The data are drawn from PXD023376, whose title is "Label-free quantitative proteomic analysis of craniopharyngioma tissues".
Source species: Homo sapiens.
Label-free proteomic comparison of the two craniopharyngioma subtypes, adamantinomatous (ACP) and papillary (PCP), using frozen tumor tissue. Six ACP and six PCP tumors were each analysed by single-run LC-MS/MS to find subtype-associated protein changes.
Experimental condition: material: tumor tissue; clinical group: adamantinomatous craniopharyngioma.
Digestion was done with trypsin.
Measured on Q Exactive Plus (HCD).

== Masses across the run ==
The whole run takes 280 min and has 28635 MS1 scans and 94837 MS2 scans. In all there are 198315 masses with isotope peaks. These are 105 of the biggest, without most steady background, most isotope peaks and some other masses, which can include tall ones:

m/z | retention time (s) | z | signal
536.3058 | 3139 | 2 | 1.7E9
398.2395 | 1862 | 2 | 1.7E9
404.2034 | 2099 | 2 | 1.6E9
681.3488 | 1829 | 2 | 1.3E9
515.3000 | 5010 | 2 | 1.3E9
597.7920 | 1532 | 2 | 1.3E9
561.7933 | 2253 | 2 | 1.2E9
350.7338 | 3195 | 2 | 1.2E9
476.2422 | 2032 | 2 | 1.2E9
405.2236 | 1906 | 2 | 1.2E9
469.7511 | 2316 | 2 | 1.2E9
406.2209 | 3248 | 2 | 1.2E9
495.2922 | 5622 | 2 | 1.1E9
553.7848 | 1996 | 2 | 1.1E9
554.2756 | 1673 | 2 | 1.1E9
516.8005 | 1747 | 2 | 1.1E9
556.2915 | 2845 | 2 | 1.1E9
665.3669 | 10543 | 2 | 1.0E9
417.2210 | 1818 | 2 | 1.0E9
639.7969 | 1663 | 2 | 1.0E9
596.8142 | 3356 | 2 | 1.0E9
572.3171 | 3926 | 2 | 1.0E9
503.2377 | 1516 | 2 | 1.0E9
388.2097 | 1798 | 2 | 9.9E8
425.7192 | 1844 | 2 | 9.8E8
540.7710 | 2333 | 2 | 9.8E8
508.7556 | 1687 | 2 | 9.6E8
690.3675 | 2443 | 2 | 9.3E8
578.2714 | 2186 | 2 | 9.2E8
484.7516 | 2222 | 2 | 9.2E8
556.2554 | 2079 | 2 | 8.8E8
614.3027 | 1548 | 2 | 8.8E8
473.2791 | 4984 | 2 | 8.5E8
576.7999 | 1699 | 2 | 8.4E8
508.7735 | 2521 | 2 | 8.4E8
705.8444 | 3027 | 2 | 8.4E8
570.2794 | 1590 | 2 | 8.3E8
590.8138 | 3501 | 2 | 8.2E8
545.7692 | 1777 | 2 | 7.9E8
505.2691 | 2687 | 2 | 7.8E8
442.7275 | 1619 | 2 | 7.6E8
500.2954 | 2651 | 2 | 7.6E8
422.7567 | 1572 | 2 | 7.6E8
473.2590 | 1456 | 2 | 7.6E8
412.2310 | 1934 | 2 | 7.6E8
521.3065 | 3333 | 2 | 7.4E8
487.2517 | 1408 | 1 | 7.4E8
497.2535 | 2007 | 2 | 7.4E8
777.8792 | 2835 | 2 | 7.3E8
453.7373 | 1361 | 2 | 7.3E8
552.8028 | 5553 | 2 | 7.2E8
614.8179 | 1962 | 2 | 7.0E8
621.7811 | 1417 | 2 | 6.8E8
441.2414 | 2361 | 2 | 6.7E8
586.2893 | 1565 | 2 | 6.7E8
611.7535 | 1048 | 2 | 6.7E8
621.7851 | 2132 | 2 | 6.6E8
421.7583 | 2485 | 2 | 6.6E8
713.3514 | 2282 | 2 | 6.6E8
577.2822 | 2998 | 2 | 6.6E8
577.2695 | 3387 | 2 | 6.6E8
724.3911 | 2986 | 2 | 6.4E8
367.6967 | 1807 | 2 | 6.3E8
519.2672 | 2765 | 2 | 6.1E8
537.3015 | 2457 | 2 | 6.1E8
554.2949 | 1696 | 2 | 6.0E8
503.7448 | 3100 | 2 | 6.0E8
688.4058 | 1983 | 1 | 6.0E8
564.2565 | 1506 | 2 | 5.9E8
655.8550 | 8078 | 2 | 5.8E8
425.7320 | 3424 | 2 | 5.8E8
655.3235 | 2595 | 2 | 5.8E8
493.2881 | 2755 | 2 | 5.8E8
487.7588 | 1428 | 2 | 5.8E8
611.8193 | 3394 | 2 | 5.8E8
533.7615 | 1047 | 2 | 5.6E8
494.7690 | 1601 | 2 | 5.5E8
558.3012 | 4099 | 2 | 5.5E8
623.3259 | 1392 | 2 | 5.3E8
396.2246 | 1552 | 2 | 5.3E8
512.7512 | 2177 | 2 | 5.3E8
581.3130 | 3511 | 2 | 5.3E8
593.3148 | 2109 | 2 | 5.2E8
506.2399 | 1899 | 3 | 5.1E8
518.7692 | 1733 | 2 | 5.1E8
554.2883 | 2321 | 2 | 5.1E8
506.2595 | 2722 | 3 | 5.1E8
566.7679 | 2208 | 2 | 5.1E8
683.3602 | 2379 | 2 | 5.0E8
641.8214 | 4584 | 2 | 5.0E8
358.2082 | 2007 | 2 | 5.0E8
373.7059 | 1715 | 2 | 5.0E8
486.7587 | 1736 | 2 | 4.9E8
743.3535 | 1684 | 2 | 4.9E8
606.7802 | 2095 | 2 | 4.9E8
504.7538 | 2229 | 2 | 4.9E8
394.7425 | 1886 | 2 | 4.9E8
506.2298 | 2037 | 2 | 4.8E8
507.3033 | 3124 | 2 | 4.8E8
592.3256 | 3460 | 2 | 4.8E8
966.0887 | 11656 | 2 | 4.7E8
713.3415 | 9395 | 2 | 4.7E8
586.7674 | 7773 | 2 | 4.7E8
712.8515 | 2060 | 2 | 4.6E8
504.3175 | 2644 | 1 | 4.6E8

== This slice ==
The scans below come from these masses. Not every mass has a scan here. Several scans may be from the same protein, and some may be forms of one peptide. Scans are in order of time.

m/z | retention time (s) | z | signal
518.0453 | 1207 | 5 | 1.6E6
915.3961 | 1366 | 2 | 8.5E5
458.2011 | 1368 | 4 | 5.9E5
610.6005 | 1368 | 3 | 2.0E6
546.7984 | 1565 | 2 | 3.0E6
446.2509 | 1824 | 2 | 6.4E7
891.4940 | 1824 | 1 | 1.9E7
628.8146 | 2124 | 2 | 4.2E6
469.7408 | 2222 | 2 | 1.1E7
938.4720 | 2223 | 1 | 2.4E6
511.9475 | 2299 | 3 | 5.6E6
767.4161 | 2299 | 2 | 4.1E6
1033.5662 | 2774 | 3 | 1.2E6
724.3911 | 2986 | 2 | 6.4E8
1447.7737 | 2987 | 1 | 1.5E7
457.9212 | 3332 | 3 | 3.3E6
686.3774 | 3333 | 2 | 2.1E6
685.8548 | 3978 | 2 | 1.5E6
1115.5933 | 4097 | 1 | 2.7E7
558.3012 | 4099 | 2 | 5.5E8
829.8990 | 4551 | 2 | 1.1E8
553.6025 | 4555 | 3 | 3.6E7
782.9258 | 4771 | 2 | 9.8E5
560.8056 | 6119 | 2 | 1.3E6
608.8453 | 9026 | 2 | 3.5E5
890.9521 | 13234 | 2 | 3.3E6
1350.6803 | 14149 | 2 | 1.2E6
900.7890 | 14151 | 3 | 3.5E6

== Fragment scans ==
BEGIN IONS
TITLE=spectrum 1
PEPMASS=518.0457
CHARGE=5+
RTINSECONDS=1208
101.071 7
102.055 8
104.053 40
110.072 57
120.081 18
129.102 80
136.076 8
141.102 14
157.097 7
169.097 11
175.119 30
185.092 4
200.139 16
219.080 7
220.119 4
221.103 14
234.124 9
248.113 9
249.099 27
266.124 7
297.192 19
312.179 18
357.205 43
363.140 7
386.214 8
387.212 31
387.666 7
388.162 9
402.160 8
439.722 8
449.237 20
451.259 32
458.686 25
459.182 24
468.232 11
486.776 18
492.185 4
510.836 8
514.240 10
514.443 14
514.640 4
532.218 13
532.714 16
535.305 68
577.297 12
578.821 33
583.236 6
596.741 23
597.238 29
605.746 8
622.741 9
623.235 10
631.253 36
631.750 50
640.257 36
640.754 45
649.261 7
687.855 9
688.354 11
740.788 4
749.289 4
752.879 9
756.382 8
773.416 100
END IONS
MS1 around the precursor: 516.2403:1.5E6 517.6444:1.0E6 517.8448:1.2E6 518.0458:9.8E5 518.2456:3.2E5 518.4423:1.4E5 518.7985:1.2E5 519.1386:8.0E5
Interpretation: QHNESSHNFESMSPAKPVQHHR via the M+2 peak
Confidence: 0.99
Source protein: Sclerostin domain-containing protein 1 (SOSTDC1, Q6X4U4)
Assigned peaks: 101.071 [a1], 102.055 [imm(E)], 104.053 [imm(M)], 110.072 [imm(H)], 120.081 [imm(F)], 141.102 [int. PA-CO], 157.097 [int. SP-CO], 169.097 [int. PA], 175.119 [y1], 185.092 [int. SP], 200.139 [int. AK], 219.080 [int. SM], 248.113 [b2-H2O], 249.099 [b2-NH3], 266.124 [b2], 297.192 [int. PAK], 312.179 [y2], 357.205 [y9(3+)], 363.140 [b3-NH3], 386.214 [y10(3+)], 387.212 [y6(2+)], 402.160 [b7-NH3(2+)], 449.237 [y3], 451.259 [y7(2+)], 458.686 [b8-H2O(2+)], 459.182 [b8-NH3(2+)], 486.776 [y8(2+)], 492.185 [b4-NH3], 514.240 [precursor-NH3(5+)], 514.443 [precursor-NH3(5+) 13C], 514.640 [precursor-NH3(5+) 13C2], 532.218 [b9-H2O(2+)], 532.714 [b9-NH3(2+)], 535.305 [y9(2+)], 577.297 [y4], 578.821 [y10(2+)], 596.741 [b10-H2O(2+)], 597.238 [b10-NH3(2+)], 605.746 [b10(2+)], 640.257 [b11-H2O(2+)], 640.754 [b11-NH3(2+)], 649.261 [b11(2+)], 687.855 [y12(2+)], 688.354 [y12(2+) 13C], 749.289 [b13-H2O(2+)], 756.382 [y6-NH3], 773.416 [y6]

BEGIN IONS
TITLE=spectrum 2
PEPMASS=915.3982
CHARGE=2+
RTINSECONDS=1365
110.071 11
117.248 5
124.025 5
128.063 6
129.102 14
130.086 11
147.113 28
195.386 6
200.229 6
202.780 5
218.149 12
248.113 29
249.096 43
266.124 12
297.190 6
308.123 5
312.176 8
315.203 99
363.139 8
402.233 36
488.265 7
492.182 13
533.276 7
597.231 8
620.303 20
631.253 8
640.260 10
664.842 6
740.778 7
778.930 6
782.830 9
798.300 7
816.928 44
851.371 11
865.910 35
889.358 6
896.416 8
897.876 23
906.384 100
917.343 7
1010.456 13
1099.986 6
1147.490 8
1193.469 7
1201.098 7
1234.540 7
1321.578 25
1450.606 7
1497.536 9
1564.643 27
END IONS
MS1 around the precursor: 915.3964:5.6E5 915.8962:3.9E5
Interpretation: QHNESSHNFESMSPAK
Confidence: 0.99
Source protein: Sclerostin domain-containing protein 1 (SOSTDC1, Q6X4U4)
Assigned peaks: 110.071 [imm(H)], 129.102 [y1-H2O], 130.086 [y1-NH3], 147.113 [y1], 218.149 [y2], 248.113 [b2-H2O], 249.096 [b2-NH3], 266.124 [b2], 297.190 [y3-H2O], 315.203 [y3], 363.139 [b3-NH3], 402.233 [y4], 492.182 [b4-NH3], 533.276 [y5], 597.231 [b10-NH3(2+)], 620.303 [y6], 640.260 [b11-H2O(2+)], 782.830 [y14(2+)], 798.300 [b14-NH3(2+)], 851.371 [y15(2+)], 896.416 [y8], 906.384 [precursor-H2O(2+)], 917.343 [b8-NH3], 1010.456 [y9], 1193.469 [b10-NH3], 1234.540 [y11], 1321.578 [y12], 1450.606 [y13], 1564.643 [y14]

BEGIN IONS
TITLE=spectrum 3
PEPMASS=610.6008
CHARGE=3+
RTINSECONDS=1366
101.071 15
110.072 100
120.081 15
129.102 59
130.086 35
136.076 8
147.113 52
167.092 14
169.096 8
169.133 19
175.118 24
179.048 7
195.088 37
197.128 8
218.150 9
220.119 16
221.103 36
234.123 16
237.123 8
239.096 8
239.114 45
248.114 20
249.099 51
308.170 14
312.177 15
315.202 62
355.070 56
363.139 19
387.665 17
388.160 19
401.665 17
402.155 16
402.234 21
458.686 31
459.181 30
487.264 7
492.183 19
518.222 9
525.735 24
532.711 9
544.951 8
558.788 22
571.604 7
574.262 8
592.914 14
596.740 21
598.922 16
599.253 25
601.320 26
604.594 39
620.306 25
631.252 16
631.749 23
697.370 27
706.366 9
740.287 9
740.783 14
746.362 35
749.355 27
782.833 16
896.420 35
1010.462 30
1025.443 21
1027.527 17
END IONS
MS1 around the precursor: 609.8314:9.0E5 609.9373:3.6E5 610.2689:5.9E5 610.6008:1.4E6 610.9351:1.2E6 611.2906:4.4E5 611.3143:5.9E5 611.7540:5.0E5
Same neutral mass as scan 2, in a different charge state and at about the same time. Recurring here: that scan's y1, y2, y3, y4, y6, y8, y9 and y14(2+).
Interpretation: QHNESSHNFESMSPAK
Confidence: 0.99
Source protein: Sclerostin domain-containing protein 1 (SOSTDC1, Q6X4U4)
Assigned peaks: 101.071 [a1], 110.072 [imm(H)], 120.081 [imm(F)], 129.102 [y1-H2O], 130.086 [y1-NH3], 147.113 [y1], 169.096 [int. PA], 218.150 [y2], 248.114 [b2-H2O], 249.099 [b2-NH3], 315.202 [y3], 363.139 [b3-NH3], 401.665 [b7-H2O(2+)], 402.155 [b7-NH3(2+)], 402.234 [y4], 458.686 [b8-H2O(2+)], 459.181 [b8-NH3(2+)], 492.183 [b4-NH3], 532.711 [b9-NH3(2+)], 574.262 [y10(2+)], 596.740 [b10-H2O(2+)], 604.594 [precursor-H2O(3+)], 620.306 [y6], 749.355 [y7], 782.833 [y14(2+)], 896.420 [y8], 1010.462 [y9]

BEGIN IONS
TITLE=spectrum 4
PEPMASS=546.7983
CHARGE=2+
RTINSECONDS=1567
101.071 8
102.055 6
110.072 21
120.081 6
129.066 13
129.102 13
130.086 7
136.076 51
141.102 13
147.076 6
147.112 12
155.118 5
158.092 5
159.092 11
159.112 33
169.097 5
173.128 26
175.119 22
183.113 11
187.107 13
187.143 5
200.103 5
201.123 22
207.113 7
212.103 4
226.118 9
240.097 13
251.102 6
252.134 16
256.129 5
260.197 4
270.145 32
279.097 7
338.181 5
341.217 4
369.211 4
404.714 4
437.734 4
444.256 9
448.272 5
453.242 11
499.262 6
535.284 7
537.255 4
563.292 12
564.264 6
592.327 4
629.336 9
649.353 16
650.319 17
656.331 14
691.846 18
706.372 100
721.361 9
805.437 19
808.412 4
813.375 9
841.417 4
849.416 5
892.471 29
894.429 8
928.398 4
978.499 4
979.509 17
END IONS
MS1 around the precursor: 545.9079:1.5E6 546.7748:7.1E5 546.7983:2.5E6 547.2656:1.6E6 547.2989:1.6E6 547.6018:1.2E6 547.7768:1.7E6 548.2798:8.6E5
Interpretation: LSSVGGGSSTIK
Confidence: 0.99
Source protein: Keratin, type II cytoskeletal 6A (KRT6A, P02538) (or a close relative)
Assigned peaks: 129.102 [y1-H2O], 130.086 [y1-NH3], 147.112 [y1], 173.128 [a2], 183.113 [b2-H2O], 201.123 [b2], 260.197 [y2], 270.145 [b3-H2O], 369.211 [b4-H2O], 437.734 [y10-H2O(2+)], 448.272 [y4], 592.327 [y6], 649.353 [y7], 706.372 [y8], 805.437 [y9], 892.471 [y10], 979.509 [y11]

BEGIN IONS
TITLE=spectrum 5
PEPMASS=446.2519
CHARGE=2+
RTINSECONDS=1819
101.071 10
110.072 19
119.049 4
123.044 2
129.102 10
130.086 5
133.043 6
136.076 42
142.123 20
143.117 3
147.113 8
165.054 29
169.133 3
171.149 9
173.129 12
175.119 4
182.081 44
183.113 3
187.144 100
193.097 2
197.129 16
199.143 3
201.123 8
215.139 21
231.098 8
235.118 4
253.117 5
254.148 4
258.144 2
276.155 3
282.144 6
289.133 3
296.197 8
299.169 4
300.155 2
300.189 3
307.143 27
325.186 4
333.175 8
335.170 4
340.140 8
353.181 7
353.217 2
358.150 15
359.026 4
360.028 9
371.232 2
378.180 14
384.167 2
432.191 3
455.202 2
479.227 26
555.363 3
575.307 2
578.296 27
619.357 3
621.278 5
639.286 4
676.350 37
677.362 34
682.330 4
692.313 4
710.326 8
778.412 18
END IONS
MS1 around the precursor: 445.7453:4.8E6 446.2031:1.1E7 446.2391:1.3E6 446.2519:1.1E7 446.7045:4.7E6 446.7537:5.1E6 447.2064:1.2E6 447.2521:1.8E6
Interpretation: ITVVTAC[Carbamidomethyl]K
Confidence: 0.99
Source protein: Sclerostin domain-containing protein 1 (SOSTDC1, Q6X4U4)
Assigned peaks: 129.102 [y1-H2O], 130.086 [y1-NH3], 133.043 [imm(C(cam))], 147.113 [y1], 171.149 [int. VV-CO], 173.129 [int. TV-CO], 183.113 [int. TV-H2O], 187.144 [a2], 197.129 [b2-H2O], 199.143 [int. VV], 201.123 [int. TV], 215.139 [b2], 289.133 [y2-H2O], 296.197 [b3-H2O], 300.189 [int. TVV], 307.143 [y2], 378.180 [y3], 432.191 [int. VTAC[Carbamidomethyl]], 479.227 [y4], 578.296 [y5], 677.362 [y6], 778.412 [y7]

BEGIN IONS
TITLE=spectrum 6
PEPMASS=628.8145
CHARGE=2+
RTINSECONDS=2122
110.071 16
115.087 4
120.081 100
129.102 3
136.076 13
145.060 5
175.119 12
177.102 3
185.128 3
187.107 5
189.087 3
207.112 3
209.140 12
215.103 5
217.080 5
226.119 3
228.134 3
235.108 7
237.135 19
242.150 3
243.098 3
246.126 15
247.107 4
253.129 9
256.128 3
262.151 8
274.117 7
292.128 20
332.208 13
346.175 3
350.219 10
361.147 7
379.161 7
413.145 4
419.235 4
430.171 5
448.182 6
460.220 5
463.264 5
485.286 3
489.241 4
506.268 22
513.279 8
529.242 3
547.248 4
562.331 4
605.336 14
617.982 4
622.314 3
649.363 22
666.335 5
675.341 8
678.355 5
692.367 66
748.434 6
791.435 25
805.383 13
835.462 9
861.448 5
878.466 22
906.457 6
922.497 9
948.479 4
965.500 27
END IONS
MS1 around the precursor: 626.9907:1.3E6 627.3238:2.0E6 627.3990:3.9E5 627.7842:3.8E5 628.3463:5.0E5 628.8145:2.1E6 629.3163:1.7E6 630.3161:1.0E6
Interpretation: SGFSSVSVSR[Deamidated]SR
Confidence: 0.90
Source protein: Keratin, type II cytoskeletal 6A (KRT6A, P02538) (or a close relative)
Assigned peaks: 120.081 [imm(F)], 145.060 [b2], 175.119 [y1], 187.107 [int. SV], 207.112 [int. FS-CO], 235.108 [int. FS], 262.151 [y2], 274.117 [b3-H2O], 292.128 [b3], 361.147 [b4-H2O], 379.161 [b4], 419.235 [y3], 448.182 [b5-H2O], 489.241 [y4-NH3], 506.268 [y4], 547.248 [b6-H2O], 605.336 [y5], 675.341 [y6-NH3], 692.367 [y6], 791.435 [y7], 861.448 [y8-NH3], 878.466 [y8], 948.479 [y9-NH3], 965.500 [y9]

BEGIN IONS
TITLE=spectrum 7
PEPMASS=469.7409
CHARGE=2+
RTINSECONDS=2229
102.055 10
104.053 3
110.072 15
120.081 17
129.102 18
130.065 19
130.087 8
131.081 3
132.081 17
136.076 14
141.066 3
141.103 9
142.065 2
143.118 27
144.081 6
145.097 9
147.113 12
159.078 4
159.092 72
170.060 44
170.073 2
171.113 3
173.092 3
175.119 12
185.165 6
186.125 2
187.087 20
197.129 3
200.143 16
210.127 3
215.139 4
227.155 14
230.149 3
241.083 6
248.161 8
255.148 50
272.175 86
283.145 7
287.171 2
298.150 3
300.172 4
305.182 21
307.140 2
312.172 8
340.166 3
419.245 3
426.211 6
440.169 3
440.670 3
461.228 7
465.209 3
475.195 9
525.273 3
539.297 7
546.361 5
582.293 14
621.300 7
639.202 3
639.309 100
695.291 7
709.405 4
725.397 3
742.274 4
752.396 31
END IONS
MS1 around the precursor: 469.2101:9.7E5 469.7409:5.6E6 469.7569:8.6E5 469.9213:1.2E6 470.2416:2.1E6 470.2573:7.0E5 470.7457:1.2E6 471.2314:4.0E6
Interpretation: WIGGGYGTK
Confidence: 0.99
Source protein: Sclerostin domain-containing protein 1 (SOSTDC1, Q6X4U4)
Assigned peaks: 129.102 [y1-H2O], 130.087 [y1-NH3], 131.081 [int. GT-CO], 136.076 [imm(Y)], 141.066 [int. GT-H2O], 143.118 [int. IG-CO], 147.113 [y1], 159.078 [int. GT], 159.092 [imm(W)], 171.113 [int. IG], 230.149 [y2-H2O], 248.161 [y2], 272.175 [a2], 287.171 [y3-H2O], 300.172 [b2], 305.182 [y3], 461.228 [precursor-NH3(2+)], 525.273 [y5], 582.293 [y6], 621.300 [y7-H2O], 639.309 [y7], 752.396 [y8]

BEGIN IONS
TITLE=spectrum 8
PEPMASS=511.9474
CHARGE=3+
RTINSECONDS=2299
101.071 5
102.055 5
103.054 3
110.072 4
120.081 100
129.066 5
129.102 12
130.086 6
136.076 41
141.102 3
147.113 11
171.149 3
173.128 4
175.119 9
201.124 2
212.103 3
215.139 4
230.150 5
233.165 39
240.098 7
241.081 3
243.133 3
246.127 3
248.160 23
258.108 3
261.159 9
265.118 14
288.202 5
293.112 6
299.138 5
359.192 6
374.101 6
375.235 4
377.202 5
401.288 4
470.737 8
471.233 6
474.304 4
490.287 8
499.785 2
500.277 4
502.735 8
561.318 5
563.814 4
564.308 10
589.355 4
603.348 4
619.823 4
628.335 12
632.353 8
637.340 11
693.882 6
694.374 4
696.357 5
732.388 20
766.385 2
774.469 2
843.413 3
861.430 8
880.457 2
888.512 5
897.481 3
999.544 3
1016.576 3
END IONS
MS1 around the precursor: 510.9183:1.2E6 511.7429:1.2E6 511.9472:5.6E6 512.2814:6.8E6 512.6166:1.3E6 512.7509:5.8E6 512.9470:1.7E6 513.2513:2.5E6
Interpretation: FLEQQNK[Carbamidomethyl]VLETK
Confidence: 0.90
Source protein: Keratin, type II cytoskeletal 6A (KRT6A, P02538) (or a close relative)
Assigned peaks: 101.071 [imm(Q)], 102.055 [imm(E)], 120.081 [imm(F)], 129.102 [y1-H2O], 130.086 [y1-NH3], 147.113 [y1], 215.139 [int. LE-CO], 230.150 [y2-H2O], 233.165 [a2], 240.098 [int. EQ-H2O], 243.133 [int. LE], 248.160 [y2], 258.108 [int. EQ], 261.159 [b2], 359.192 [y3-H2O], 377.202 [y3], 490.287 [y4], 499.785 [y8-H2O(2+)], 500.277 [y8-NH3(2+)], 563.814 [y9-H2O(2+)], 564.308 [y9-NH3(2+)], 589.355 [y5], 628.335 [y10-H2O(2+)], 637.340 [y10(2+)], 693.882 [y11(2+)], 774.469 [y6], 888.512 [y7], 999.544 [y8-NH3], 1016.576 [y8]

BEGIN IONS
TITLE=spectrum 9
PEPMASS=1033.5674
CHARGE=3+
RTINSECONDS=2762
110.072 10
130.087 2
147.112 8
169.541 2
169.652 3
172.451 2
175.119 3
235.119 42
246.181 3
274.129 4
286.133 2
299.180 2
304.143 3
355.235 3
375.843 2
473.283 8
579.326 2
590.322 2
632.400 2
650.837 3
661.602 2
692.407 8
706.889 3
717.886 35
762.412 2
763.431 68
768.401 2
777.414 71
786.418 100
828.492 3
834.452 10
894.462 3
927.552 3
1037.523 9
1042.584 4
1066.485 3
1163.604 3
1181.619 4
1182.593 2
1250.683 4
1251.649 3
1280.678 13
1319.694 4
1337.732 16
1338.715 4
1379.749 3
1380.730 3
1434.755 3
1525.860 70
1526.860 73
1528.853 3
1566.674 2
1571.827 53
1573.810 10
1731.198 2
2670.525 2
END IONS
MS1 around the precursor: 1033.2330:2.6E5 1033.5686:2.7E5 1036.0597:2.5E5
Interpretation: no confident match

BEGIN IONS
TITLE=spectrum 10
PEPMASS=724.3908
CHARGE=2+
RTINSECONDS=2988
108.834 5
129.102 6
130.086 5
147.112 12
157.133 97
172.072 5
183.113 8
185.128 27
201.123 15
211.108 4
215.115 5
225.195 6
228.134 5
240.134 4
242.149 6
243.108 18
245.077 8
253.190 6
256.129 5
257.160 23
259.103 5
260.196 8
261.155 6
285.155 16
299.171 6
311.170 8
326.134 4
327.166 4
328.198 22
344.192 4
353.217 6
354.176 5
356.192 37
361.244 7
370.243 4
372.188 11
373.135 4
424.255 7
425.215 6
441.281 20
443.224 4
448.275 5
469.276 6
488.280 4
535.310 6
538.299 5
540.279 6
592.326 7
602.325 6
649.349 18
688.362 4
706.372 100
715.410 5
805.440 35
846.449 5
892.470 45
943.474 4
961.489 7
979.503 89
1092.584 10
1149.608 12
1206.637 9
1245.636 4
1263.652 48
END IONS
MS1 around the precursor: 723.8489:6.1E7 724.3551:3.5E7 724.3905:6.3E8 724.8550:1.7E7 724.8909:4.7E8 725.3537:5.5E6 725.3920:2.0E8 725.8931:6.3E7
Against scan 4, this peptide measures about 355.18 Da heavier. Recurring here: that scan's y2, y4, y6, y7, y8, y9, y10 and y11.
Interpretation: AIGGGLSSVGGGSSTIK
Confidence: 0.99
Source protein: Keratin, type II cytoskeletal 6A (KRT6A, P02538) (or a close relative)
Assigned peaks: 129.102 [y1-H2O], 130.086 [y1-NH3], 147.112 [y1], 157.133 [a2], 172.072 [int. GGG], 183.113 [int. LS-H2O], 185.128 [b2], 201.123 [int. LS], 228.134 [int. IGG], 242.149 [b3], 259.103 [int. GGGS], 260.196 [y2], 285.155 [int. IGGG], 299.171 [b4], 328.198 [a5], 356.192 [b5], 361.244 [y3], 441.281 [a6], 448.275 [y4], 469.276 [b6], 535.310 [y5], 538.299 [b7-H2O], 592.326 [y6], 649.349 [y7], 688.362 [y8-H2O], 706.372 [y8], 805.440 [y9], 892.470 [y10], 961.489 [y11-H2O], 979.503 [y11], 1092.584 [y12], 1149.608 [y13], 1206.637 [y14], 1245.636 [y15-H2O], 1263.652 [y15]

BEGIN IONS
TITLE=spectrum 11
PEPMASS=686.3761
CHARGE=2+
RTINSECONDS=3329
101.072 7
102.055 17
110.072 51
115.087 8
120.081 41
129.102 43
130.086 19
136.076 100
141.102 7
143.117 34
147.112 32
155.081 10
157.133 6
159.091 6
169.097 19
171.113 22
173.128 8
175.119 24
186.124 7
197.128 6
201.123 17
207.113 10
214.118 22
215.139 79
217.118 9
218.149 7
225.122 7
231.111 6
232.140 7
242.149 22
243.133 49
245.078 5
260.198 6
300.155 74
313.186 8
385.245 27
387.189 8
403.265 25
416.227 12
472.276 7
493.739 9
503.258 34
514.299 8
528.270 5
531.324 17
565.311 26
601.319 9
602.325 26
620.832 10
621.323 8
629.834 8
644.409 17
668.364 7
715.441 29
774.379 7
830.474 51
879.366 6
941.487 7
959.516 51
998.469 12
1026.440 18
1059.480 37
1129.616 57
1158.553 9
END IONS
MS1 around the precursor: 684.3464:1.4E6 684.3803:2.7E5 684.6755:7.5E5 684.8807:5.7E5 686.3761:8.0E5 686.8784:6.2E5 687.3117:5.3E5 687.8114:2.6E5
Interpretation: LEGLEDALQK[Carbamidomethyl]AK
Confidence: 0.90
Source protein: Keratin, type II cytoskeletal 6A (KRT6A, P02538) (or a close relative)
Assigned peaks: 101.072 [imm(Q)], 102.055 [imm(E)], 129.102 [y1-H2O], 130.086 [y1-NH3], 143.117 [int. GL-CO], 147.112 [y1], 171.113 [int. GL], 201.123 [y2-NH3], 215.139 [a2], 218.149 [y2], 225.122 [b2-H2O], 242.149 [int. LQ], 243.133 [b2], 245.078 [int. ED], 300.155 [b3], 313.186 [int. ALQ], 403.265 [y3], 514.299 [y4-NH3], 531.324 [y4], 565.311 [y10(2+)], 620.832 [y11-H2O(2+)], 621.323 [y11-NH3(2+)], 629.834 [y11(2+)], 644.409 [y5], 715.441 [y6], 830.474 [y7], 959.516 [y8], 1129.616 [y10]

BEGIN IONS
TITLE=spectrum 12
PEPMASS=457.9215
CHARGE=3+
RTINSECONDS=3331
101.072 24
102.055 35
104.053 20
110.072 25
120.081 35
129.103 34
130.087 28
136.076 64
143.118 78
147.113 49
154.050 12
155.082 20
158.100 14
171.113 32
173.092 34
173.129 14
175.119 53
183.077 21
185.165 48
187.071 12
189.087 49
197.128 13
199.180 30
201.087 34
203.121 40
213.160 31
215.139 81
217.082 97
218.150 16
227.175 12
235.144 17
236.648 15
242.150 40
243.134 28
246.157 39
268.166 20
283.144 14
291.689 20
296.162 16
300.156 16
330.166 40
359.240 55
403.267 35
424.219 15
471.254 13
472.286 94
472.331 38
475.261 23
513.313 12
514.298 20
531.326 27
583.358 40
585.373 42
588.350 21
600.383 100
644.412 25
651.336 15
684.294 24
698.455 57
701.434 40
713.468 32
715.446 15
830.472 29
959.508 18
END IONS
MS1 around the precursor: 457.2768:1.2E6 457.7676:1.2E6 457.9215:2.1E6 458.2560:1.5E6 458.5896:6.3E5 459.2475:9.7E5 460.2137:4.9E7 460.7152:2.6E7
Same neutral mass as scan 11, in a different charge state and at about the same time. Shared peaks include scan 11's y1, y2, y3, y4, y5, y6, y7 and y8.
Interpretation: LEGLEDALQK[Carbamidomethyl]AK
Confidence: 0.90
Source protein: Keratin, type II cytoskeletal 6A (KRT6A, P02538) (or a close relative)
Assigned peaks: 101.072 [imm(Q)], 102.055 [imm(E)], 129.103 [y1-H2O], 130.087 [y1-NH3], 147.113 [y1], 215.139 [a2], 218.150 [y2], 243.134 [b2], 300.156 [b3], 403.267 [y3], 471.254 [y8-H2O(2+)], 513.313 [y4-H2O], 514.298 [y4-NH3], 531.326 [y4], 644.412 [y5], 715.446 [y6], 830.472 [y7], 959.508 [y8]

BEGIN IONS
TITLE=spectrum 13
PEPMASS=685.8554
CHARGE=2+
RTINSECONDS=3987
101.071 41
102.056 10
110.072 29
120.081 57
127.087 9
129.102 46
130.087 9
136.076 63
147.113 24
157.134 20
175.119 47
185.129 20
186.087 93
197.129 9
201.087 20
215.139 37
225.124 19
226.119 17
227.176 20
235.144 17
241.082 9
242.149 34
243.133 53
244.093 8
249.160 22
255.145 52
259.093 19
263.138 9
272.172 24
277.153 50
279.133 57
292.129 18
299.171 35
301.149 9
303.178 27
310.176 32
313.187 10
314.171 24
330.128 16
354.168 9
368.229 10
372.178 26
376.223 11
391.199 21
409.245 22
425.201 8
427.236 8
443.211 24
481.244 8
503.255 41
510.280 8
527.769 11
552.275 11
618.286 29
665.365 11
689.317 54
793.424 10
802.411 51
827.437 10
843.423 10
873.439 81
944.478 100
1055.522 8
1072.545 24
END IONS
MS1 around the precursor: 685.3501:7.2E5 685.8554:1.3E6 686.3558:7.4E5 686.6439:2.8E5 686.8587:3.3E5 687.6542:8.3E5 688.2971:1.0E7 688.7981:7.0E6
Interpretation: ANLQAAIADAEQR
Confidence: 0.99
Source protein: Keratin, type II cytoskeletal 6A (KRT6A, P02538) (or a close relative)
Assigned peaks: 101.071 [imm(Q)], 102.056 [imm(E)], 175.119 [y1], 186.087 [b2], 299.171 [b3], 303.178 [y2], 313.187 [int. LQA], 427.236 [b4], 481.244 [b5-NH3], 503.255 [y4], 527.769 [y10-H2O(2+)], 552.275 [b6-NH3], 618.286 [y5], 665.365 [b7-NH3], 689.317 [y6], 802.411 [y7], 873.439 [y8], 944.478 [y9], 1055.522 [y10-NH3], 1072.545 [y10]

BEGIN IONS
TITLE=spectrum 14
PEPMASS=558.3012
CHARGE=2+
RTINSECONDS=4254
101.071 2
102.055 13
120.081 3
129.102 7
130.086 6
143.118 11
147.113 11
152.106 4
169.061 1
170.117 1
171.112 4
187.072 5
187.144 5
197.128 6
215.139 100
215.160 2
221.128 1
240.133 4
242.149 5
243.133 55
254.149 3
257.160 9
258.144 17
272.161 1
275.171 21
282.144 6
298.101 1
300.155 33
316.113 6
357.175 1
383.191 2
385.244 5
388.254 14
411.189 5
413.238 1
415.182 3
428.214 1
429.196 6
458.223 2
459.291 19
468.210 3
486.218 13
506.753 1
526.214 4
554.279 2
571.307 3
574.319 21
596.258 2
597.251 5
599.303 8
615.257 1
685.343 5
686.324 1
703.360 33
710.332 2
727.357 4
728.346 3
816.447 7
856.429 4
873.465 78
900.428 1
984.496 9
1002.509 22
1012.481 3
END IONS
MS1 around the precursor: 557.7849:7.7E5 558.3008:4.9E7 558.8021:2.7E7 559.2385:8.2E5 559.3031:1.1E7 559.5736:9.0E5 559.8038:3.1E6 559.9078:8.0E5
Relative to scan 11, the neutral mass is about 256.15 Da lighter. Shared peaks include that scan's b2, b3 and y1. Moved by the same mass: that scan's y4 to 275.171 (y2 here), y5 to 388.254 (y3 here), y6 to 459.291 (y4 here), y7 to 574.319 (y5 here), y8 to 703.360 (y6 here).
Interpretation: LEGLEDALQK
Confidence: 0.99
Source protein: Keratin, type II cytoskeletal 6A (KRT6A, P02538) (or a close relative)
Assigned peaks: 101.071 [imm(Q)], 102.055 [imm(E)], 129.102 [y1-H2O], 130.086 [y1-NH3], 143.118 [int. GL-CO], 147.113 [y1], 169.061 [int. EG-H2O], 171.112 [int. GL], 187.072 [int. EG], 215.139 [a2], 242.149 [int. LQ], 243.133 [b2], 257.160 [y2-H2O], 258.144 [y2-NH3], 272.161 [a3], 275.171 [y2], 282.144 [b3-H2O], 298.101 [int. EDA-H2O], 300.155 [b3], 316.113 [int. EDA], 385.244 [a4], 388.254 [y3], 413.238 [b4], 415.182 [int. GLED], 428.214 [int. DALQ], 429.196 [int. EGLE], 459.291 [y4], 574.319 [y5], 685.343 [y6-H2O], 703.360 [y6], 710.332 [b7-H2O], 728.346 [b7], 816.447 [y7], 873.465 [y8], 984.496 [y9-H2O], 1002.509 [y9]

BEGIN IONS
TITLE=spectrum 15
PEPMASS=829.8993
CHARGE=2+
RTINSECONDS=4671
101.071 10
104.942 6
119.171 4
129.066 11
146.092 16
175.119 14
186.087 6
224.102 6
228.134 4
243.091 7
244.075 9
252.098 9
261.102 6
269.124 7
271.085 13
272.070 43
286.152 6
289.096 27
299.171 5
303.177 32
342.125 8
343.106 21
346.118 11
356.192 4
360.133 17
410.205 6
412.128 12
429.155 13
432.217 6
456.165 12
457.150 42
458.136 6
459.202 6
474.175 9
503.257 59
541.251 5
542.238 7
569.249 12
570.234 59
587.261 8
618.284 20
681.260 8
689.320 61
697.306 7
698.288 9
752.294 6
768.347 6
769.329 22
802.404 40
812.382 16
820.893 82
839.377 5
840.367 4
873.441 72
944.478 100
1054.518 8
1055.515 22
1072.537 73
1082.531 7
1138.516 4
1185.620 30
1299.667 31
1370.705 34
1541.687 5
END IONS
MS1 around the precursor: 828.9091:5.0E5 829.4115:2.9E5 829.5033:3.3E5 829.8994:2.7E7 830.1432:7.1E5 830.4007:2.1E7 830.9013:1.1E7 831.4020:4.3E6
Against scan 13, this peptide measures about 288.09 Da heavier. Shared peaks include scan 13's y2, y4, y5, y6, y7, y8, y9 and y10. Moved by the same mass: scan 13's b2 to 474.175 (b4 here), b3 to 587.261 (b5 here).
Interpretation: QC[Carbamidomethyl]ANLQAAIADAEQR
Confidence: 0.99
Source protein: Keratin, type II cytoskeletal 6A (KRT6A, P02538) (or a close relative)
Assigned peaks: 101.071 [a1], 175.119 [y1], 186.087 [int. AN], 228.134 [int. NL], 261.102 [a2], 271.085 [b2-H2O], 272.070 [b2-NH3], 286.152 [y2-NH3], 289.096 [b2], 299.171 [int. ANL], 303.177 [y2], 342.125 [b3-H2O], 343.106 [b3-NH3], 346.118 [int. C[Carbamidomethyl]AN], 356.192 [int. NLQ], 360.133 [b3], 432.217 [y3], 456.165 [b4-H2O], 457.150 [b4-NH3], 459.202 [int. C[Carbamidomethyl]ANL], 474.175 [b4], 503.257 [y4], 569.249 [b5-H2O], 570.234 [b5-NH3], 587.261 [b5], 618.284 [y5], 689.320 [y6], 697.306 [b6-H2O], 698.288 [b6-NH3], 768.347 [b7-H2O], 769.329 [b7-NH3], 802.404 [y7], 820.893 [precursor-H2O(2+)], 839.377 [b8-H2O], 840.367 [b8-NH3], 873.441 [y8], 944.478 [y9], 1054.518 [y10-H2O], 1055.515 [y10-NH3], 1072.537 [y10], 1185.620 [y11], 1299.667 [y12], 1370.705 [y13]

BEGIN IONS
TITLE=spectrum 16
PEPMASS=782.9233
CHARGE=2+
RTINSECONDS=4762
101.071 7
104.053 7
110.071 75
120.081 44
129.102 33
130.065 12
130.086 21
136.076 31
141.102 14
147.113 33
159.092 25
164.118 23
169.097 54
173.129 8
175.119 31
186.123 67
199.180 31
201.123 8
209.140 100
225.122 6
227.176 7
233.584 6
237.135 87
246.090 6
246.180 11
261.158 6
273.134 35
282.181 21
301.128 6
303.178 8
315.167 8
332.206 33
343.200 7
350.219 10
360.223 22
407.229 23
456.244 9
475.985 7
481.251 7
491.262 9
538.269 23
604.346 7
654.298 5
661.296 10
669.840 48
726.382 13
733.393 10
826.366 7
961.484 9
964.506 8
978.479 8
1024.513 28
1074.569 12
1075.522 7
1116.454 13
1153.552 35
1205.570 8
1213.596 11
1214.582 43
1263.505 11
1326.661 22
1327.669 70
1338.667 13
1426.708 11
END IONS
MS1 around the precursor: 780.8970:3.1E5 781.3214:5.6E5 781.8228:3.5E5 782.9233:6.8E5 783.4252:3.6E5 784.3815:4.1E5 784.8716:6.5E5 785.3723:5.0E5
Interpretation: LLK[Carbamidomethyl]EYQELMNVK
Confidence: 0.75
Source protein: Keratin, type II cytoskeletal 6A (KRT6A, P02538) (or a close relative), if the peptide is right
Assigned peaks: 101.071 [imm(Q)], 104.053 [imm(M)], 129.102 [y1-H2O], 130.086 [y1-NH3], 136.076 [imm(Y)], 147.113 [y1], 199.180 [a2], 227.176 [b2], 246.180 [y2], 343.200 [y3-NH3], 360.223 [y3], 481.251 [b7(2+)], 491.262 [y4], 604.346 [y5], 669.840 [y10(2+)], 726.382 [y11(2+)], 733.393 [y6], 961.484 [b7], 1024.513 [y8], 1074.569 [b8], 1153.552 [y9], 1338.667 [y10]

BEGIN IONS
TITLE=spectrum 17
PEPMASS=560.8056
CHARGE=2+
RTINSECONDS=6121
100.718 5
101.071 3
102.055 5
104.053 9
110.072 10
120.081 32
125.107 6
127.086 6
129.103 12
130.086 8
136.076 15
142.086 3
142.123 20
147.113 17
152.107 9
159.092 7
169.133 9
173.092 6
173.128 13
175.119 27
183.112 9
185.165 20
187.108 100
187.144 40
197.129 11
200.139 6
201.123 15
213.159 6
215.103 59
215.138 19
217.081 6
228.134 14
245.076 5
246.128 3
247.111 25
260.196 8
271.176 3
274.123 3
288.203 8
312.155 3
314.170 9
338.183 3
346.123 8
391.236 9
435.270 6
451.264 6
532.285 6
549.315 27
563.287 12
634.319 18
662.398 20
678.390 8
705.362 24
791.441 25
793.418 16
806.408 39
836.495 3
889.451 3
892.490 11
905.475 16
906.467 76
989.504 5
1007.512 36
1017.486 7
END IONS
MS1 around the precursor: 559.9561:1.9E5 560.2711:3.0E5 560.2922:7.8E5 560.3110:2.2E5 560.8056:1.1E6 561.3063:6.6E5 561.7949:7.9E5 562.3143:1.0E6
Interpretation: LTDEINFLR
Confidence: 0.99
Source protein: Keratin, type II cytoskeletal 6A (KRT6A, P02538) (or a close relative)
Assigned peaks: 102.055 [imm(E)], 120.081 [imm(F)], 175.119 [y1], 187.144 [a2], 197.129 [b2-H2O], 215.138 [b2], 271.176 [y2-NH3], 288.203 [y2], 312.155 [b3-H2O], 346.123 [int. TDE], 435.270 [y3], 532.285 [y4-NH3], 549.315 [y4], 662.398 [y5], 791.441 [y6], 906.467 [y7], 989.504 [y8-H2O], 1007.512 [y8]

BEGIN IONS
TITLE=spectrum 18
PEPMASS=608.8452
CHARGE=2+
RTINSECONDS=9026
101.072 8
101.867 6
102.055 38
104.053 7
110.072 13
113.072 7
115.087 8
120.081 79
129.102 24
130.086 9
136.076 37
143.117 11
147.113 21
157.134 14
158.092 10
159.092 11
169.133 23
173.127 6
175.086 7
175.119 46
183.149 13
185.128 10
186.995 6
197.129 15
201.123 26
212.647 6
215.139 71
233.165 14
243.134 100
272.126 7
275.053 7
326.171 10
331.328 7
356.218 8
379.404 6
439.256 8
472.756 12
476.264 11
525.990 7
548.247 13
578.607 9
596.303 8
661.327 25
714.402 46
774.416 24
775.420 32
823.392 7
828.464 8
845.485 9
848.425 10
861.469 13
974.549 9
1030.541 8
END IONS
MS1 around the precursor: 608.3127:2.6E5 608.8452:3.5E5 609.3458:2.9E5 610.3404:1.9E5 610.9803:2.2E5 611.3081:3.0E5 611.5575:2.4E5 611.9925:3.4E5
Interpretation: LELFPVELEK
Confidence: 0.99
Source protein: Neurabin-1 (PPP1R9A, Q9ULJ8) (or a close relative)
Assigned peaks: 102.055 [imm(E)], 120.081 [imm(F)], 129.102 [y1-H2O], 130.086 [y1-NH3], 147.113 [y1], 215.139 [a2], 243.134 [b2], 326.171 [int. PVE], 356.218 [b3], 439.256 [int. PVEL], 714.402 [y6], 828.464 [b7], 861.469 [y7], 974.549 [y8]

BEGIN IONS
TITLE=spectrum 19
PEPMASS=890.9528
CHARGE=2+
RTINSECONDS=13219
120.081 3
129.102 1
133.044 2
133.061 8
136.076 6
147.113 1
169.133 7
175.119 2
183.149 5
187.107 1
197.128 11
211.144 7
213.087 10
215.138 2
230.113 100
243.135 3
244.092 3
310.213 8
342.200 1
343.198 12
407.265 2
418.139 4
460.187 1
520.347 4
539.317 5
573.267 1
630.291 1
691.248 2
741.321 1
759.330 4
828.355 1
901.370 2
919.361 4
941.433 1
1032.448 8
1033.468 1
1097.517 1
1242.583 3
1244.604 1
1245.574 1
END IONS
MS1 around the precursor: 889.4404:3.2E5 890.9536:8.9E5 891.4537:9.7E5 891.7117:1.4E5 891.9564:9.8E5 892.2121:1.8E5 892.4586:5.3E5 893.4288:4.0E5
Interpretation: ELVC[Carbamidomethyl]AGEC[Carbamidomethyl]LPLPVLPN
Confidence: 0.99
Source protein: Sclerostin domain-containing protein 1 (SOSTDC1, Q6X4U4)
Assigned peaks: 133.044 [imm(C(cam))], 133.061 [y1], 169.133 [int. PV-CO], 183.149 [int. LP-CO], 197.128 [int. PV], 211.144 [int. LP], 213.087 [y2-NH3], 215.138 [a2], 230.113 [y2], 243.135 [b2], 310.213 [int. LPV], 342.200 [b3], 343.198 [y3], 407.265 [int. PLPV], 418.139 [int. C[Carbamidomethyl]AGE], 460.187 [int. GEC[Carbamidomethyl]L], 520.347 [int. PLPVL], 539.317 [y5], 573.267 [b5], 630.291 [b6], 741.321 [b7-H2O], 759.330 [b7], 919.361 [b8], 1032.448 [b9], 1242.583 [b11]

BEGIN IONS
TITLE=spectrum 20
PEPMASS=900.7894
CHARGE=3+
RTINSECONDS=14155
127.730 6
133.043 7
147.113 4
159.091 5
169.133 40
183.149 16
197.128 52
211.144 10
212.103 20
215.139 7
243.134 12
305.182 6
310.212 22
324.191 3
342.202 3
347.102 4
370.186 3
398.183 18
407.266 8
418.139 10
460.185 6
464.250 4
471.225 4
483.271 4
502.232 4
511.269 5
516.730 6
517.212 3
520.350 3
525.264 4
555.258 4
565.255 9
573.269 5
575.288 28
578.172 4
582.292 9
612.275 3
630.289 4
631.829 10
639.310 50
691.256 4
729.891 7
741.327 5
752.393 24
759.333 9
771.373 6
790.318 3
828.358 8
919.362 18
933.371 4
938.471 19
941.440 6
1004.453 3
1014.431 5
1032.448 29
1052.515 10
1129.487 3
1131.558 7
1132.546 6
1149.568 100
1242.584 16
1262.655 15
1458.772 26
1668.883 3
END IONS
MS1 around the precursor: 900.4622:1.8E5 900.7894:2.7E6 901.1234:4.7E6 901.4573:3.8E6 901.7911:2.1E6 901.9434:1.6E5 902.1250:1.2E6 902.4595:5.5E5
Against scan 19, the neutral mass is about 919.46 Da heavier. Recurring here: scan 19's b2, b3, b5, b6, b7, b8, b9 and b11. Moved by the same mass: scan 19's y1 to 1052.515 (y10 here), y2 to 1149.568 (y11 here), y3 to 1262.655 (y12 here), y5 to 1458.772 (y14 here).
Interpretation: ELVC[Carbamidomethyl]AGEC[Carbamidomethyl]LPLPVLPNWIGGGYGTK
Confidence: 0.99
Source protein: Sclerostin domain-containing protein 1 (SOSTDC1, Q6X4U4)
Assigned peaks: 133.043 [imm(C(cam))], 147.113 [y1], 159.091 [imm(W)], 169.133 [int. PV-CO], 183.149 [int. LP-CO], 197.128 [int. PV], 211.144 [int. LP], 212.103 [int. PN], 215.139 [a2], 243.134 [b2], 305.182 [y3], 310.212 [int. LPV], 324.191 [b3-H2O], 342.202 [b3], 347.102 [int. GEC[Carbamidomethyl]], 398.183 [int. PNW], 407.266 [int. PLPV], 418.139 [int. C[Carbamidomethyl]AGE], 460.185 [int. GEC[Carbamidomethyl]L], 502.232 [b4], 511.269 [int. LPNW], 520.350 [int. PLPVL], 525.264 [y5], 555.258 [b5-H2O], 573.269 [b5], 575.288 [y11(2+)], 582.292 [y6], 612.275 [b6-H2O], 630.289 [b6], 631.829 [y12(2+)], 639.310 [y7], 729.891 [y14(2+)], 741.327 [b7-H2O], 752.393 [y8], 759.333 [b7], 919.362 [b8], 938.471 [y9], 1004.453 [a9], 1014.431 [b9-H2O], 1032.448 [b9], 1052.515 [y10], 1131.558 [y11-H2O], 1132.546 [y11-NH3], 1149.568 [y11], 1242.584 [b11], 1262.655 [y12], 1458.772 [y14]

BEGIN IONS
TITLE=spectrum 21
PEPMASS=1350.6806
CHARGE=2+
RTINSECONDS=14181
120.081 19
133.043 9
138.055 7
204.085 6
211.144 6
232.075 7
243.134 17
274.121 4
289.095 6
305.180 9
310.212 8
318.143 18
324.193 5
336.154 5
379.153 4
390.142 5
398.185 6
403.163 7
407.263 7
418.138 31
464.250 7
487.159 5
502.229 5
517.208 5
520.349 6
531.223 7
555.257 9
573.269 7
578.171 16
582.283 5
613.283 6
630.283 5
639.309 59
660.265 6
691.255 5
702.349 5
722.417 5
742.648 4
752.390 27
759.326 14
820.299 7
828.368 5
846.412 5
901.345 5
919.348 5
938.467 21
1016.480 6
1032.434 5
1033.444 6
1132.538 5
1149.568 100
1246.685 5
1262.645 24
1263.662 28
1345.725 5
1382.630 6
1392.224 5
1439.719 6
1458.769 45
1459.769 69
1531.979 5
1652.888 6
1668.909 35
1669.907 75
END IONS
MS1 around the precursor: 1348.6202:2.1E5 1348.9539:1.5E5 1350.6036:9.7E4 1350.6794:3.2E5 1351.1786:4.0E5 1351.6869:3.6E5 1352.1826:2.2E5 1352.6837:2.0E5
The same neutral mass as scan 20, at another charge and at about the same time. Recurring here: scan 20's y3, y6, y7, y8, y9, y11, y12 and y14.
Interpretation: ELVC[Carbamidomethyl]AGEC[Carbamidomethyl]LPLPVLPNWIGGGYGTK
Confidence: 0.99
Source protein: Sclerostin domain-containing protein 1 (SOSTDC1, Q6X4U4)
Assigned peaks: 133.043 [imm(C(cam))], 211.144 [int. LP], 232.075 [int. C[Carbamidomethyl]A], 243.134 [b2], 274.121 [int. C[Carbamidomethyl]L], 289.095 [int. C[Carbamidomethyl]AG], 305.180 [y3], 310.212 [int. LPV], 324.193 [b3-H2O], 403.163 [int. EC[Carbamidomethyl]L], 407.263 [int. PLPV], 418.138 [int. C[Carbamidomethyl]AGE], 502.229 [b4], 520.349 [int. PLPVL], 555.257 [b5-H2O], 573.269 [b5], 582.283 [y6], 630.283 [b6], 639.309 [y7], 752.390 [y8], 759.326 [b7], 901.345 [b8-H2O], 919.348 [b8], 938.467 [y9], 1032.434 [b9], 1033.444 [b9 13C], 1132.538 [y11-NH3], 1149.568 [y11], 1262.645 [y12], 1458.769 [y14], 1459.769 [y14 13C], 1668.909 [y16]

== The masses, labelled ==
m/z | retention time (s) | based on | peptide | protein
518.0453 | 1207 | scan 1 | QHNESSHNFESMSPAKPVQHHR via the M+2 peak | SOSTDC1
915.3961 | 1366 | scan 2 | QHNESSHNFESMSPAK | SOSTDC1
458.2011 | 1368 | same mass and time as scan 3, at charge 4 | QHNESSHNFESMSPAK | SOSTDC1
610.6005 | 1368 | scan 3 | QHNESSHNFESMSPAK | SOSTDC1
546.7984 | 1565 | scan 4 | LSSVGGGSSTIK | KRT6A (or a close relative)
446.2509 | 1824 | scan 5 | ITVVTAC[Carbamidomethyl]K | SOSTDC1
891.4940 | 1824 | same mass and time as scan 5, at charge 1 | ITVVTAC[Carbamidomethyl]K | SOSTDC1
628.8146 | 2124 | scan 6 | SGFSSVSVSR[Deamidated]SR | KRT6A (or a close relative)
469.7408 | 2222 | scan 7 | WIGGGYGTK | SOSTDC1
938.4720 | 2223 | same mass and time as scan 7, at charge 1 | WIGGGYGTK | SOSTDC1
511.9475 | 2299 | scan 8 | FLEQQNK[Carbamidomethyl]VLETK | KRT6A (or a close relative)
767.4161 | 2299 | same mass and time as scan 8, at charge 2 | FLEQQNK[Carbamidomethyl]VLETK | KRT6A (or a close relative)
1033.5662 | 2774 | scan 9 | not assigned | -
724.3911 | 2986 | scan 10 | AIGGGLSSVGGGSSTIK | KRT6A (or a close relative)
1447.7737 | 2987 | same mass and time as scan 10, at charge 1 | AIGGGLSSVGGGSSTIK | KRT6A (or a close relative)
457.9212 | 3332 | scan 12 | LEGLEDALQK[Carbamidomethyl]AK | KRT6A (or a close relative)
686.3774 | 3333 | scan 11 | LEGLEDALQK[Carbamidomethyl]AK | KRT6A (or a close relative)
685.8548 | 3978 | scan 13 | ANLQAAIADAEQR | KRT6A (or a close relative)
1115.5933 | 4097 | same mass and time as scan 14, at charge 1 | LEGLEDALQK | KRT6A (or a close relative)
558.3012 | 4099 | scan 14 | LEGLEDALQK | KRT6A (or a close relative)
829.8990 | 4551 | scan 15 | QC[Carbamidomethyl]ANLQAAIADAEQR | KRT6A (or a close relative)
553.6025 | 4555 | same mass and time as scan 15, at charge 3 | QC[Carbamidomethyl]ANLQAAIADAEQR | KRT6A (or a close relative)
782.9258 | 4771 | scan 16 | LLK[Carbamidomethyl]EYQELMNVK (uncertain) | KRT6A (or a close relative), if the peptide is right
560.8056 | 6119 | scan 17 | LTDEINFLR | KRT6A (or a close relative)
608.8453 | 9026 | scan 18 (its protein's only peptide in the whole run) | LELFPVELEK | PPP1R9A (or a close relative) (rests on one peptide)
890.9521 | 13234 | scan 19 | ELVC[Carbamidomethyl]AGEC[Carbamidomethyl]LPLPVLPN | SOSTDC1
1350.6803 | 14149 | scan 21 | ELVC[Carbamidomethyl]AGEC[Carbamidomethyl]LPLPVLPNWIGGGYGTK | SOSTDC1
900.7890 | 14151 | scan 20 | ELVC[Carbamidomethyl]AGEC[Carbamidomethyl]LPLPVLPNWIGGGYGTK | SOSTDC1

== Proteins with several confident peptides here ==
- Scans 1, 2, 3, 5, 7, 19, 20 and 21: 6 peptides of Sclerostin domain-containing protein 1 (SOSTDC1, Q6X4U4). These scans cover residues 97-121, 157-164 and 171-192 of its 206 residues.
- Scans 4, 6, 8, 10, 11, 12, 13, 14, 15 and 17: 9 peptides of Keratin, type II cytoskeletal 6A (KRT6A, P02538). These scans cover residues 31-42, 183-194, 291-299, 401-415, 427-438 and 534-550 of its 564 residues. 8 of the peptides could also come from a close relative. Scan 16 may belong here too.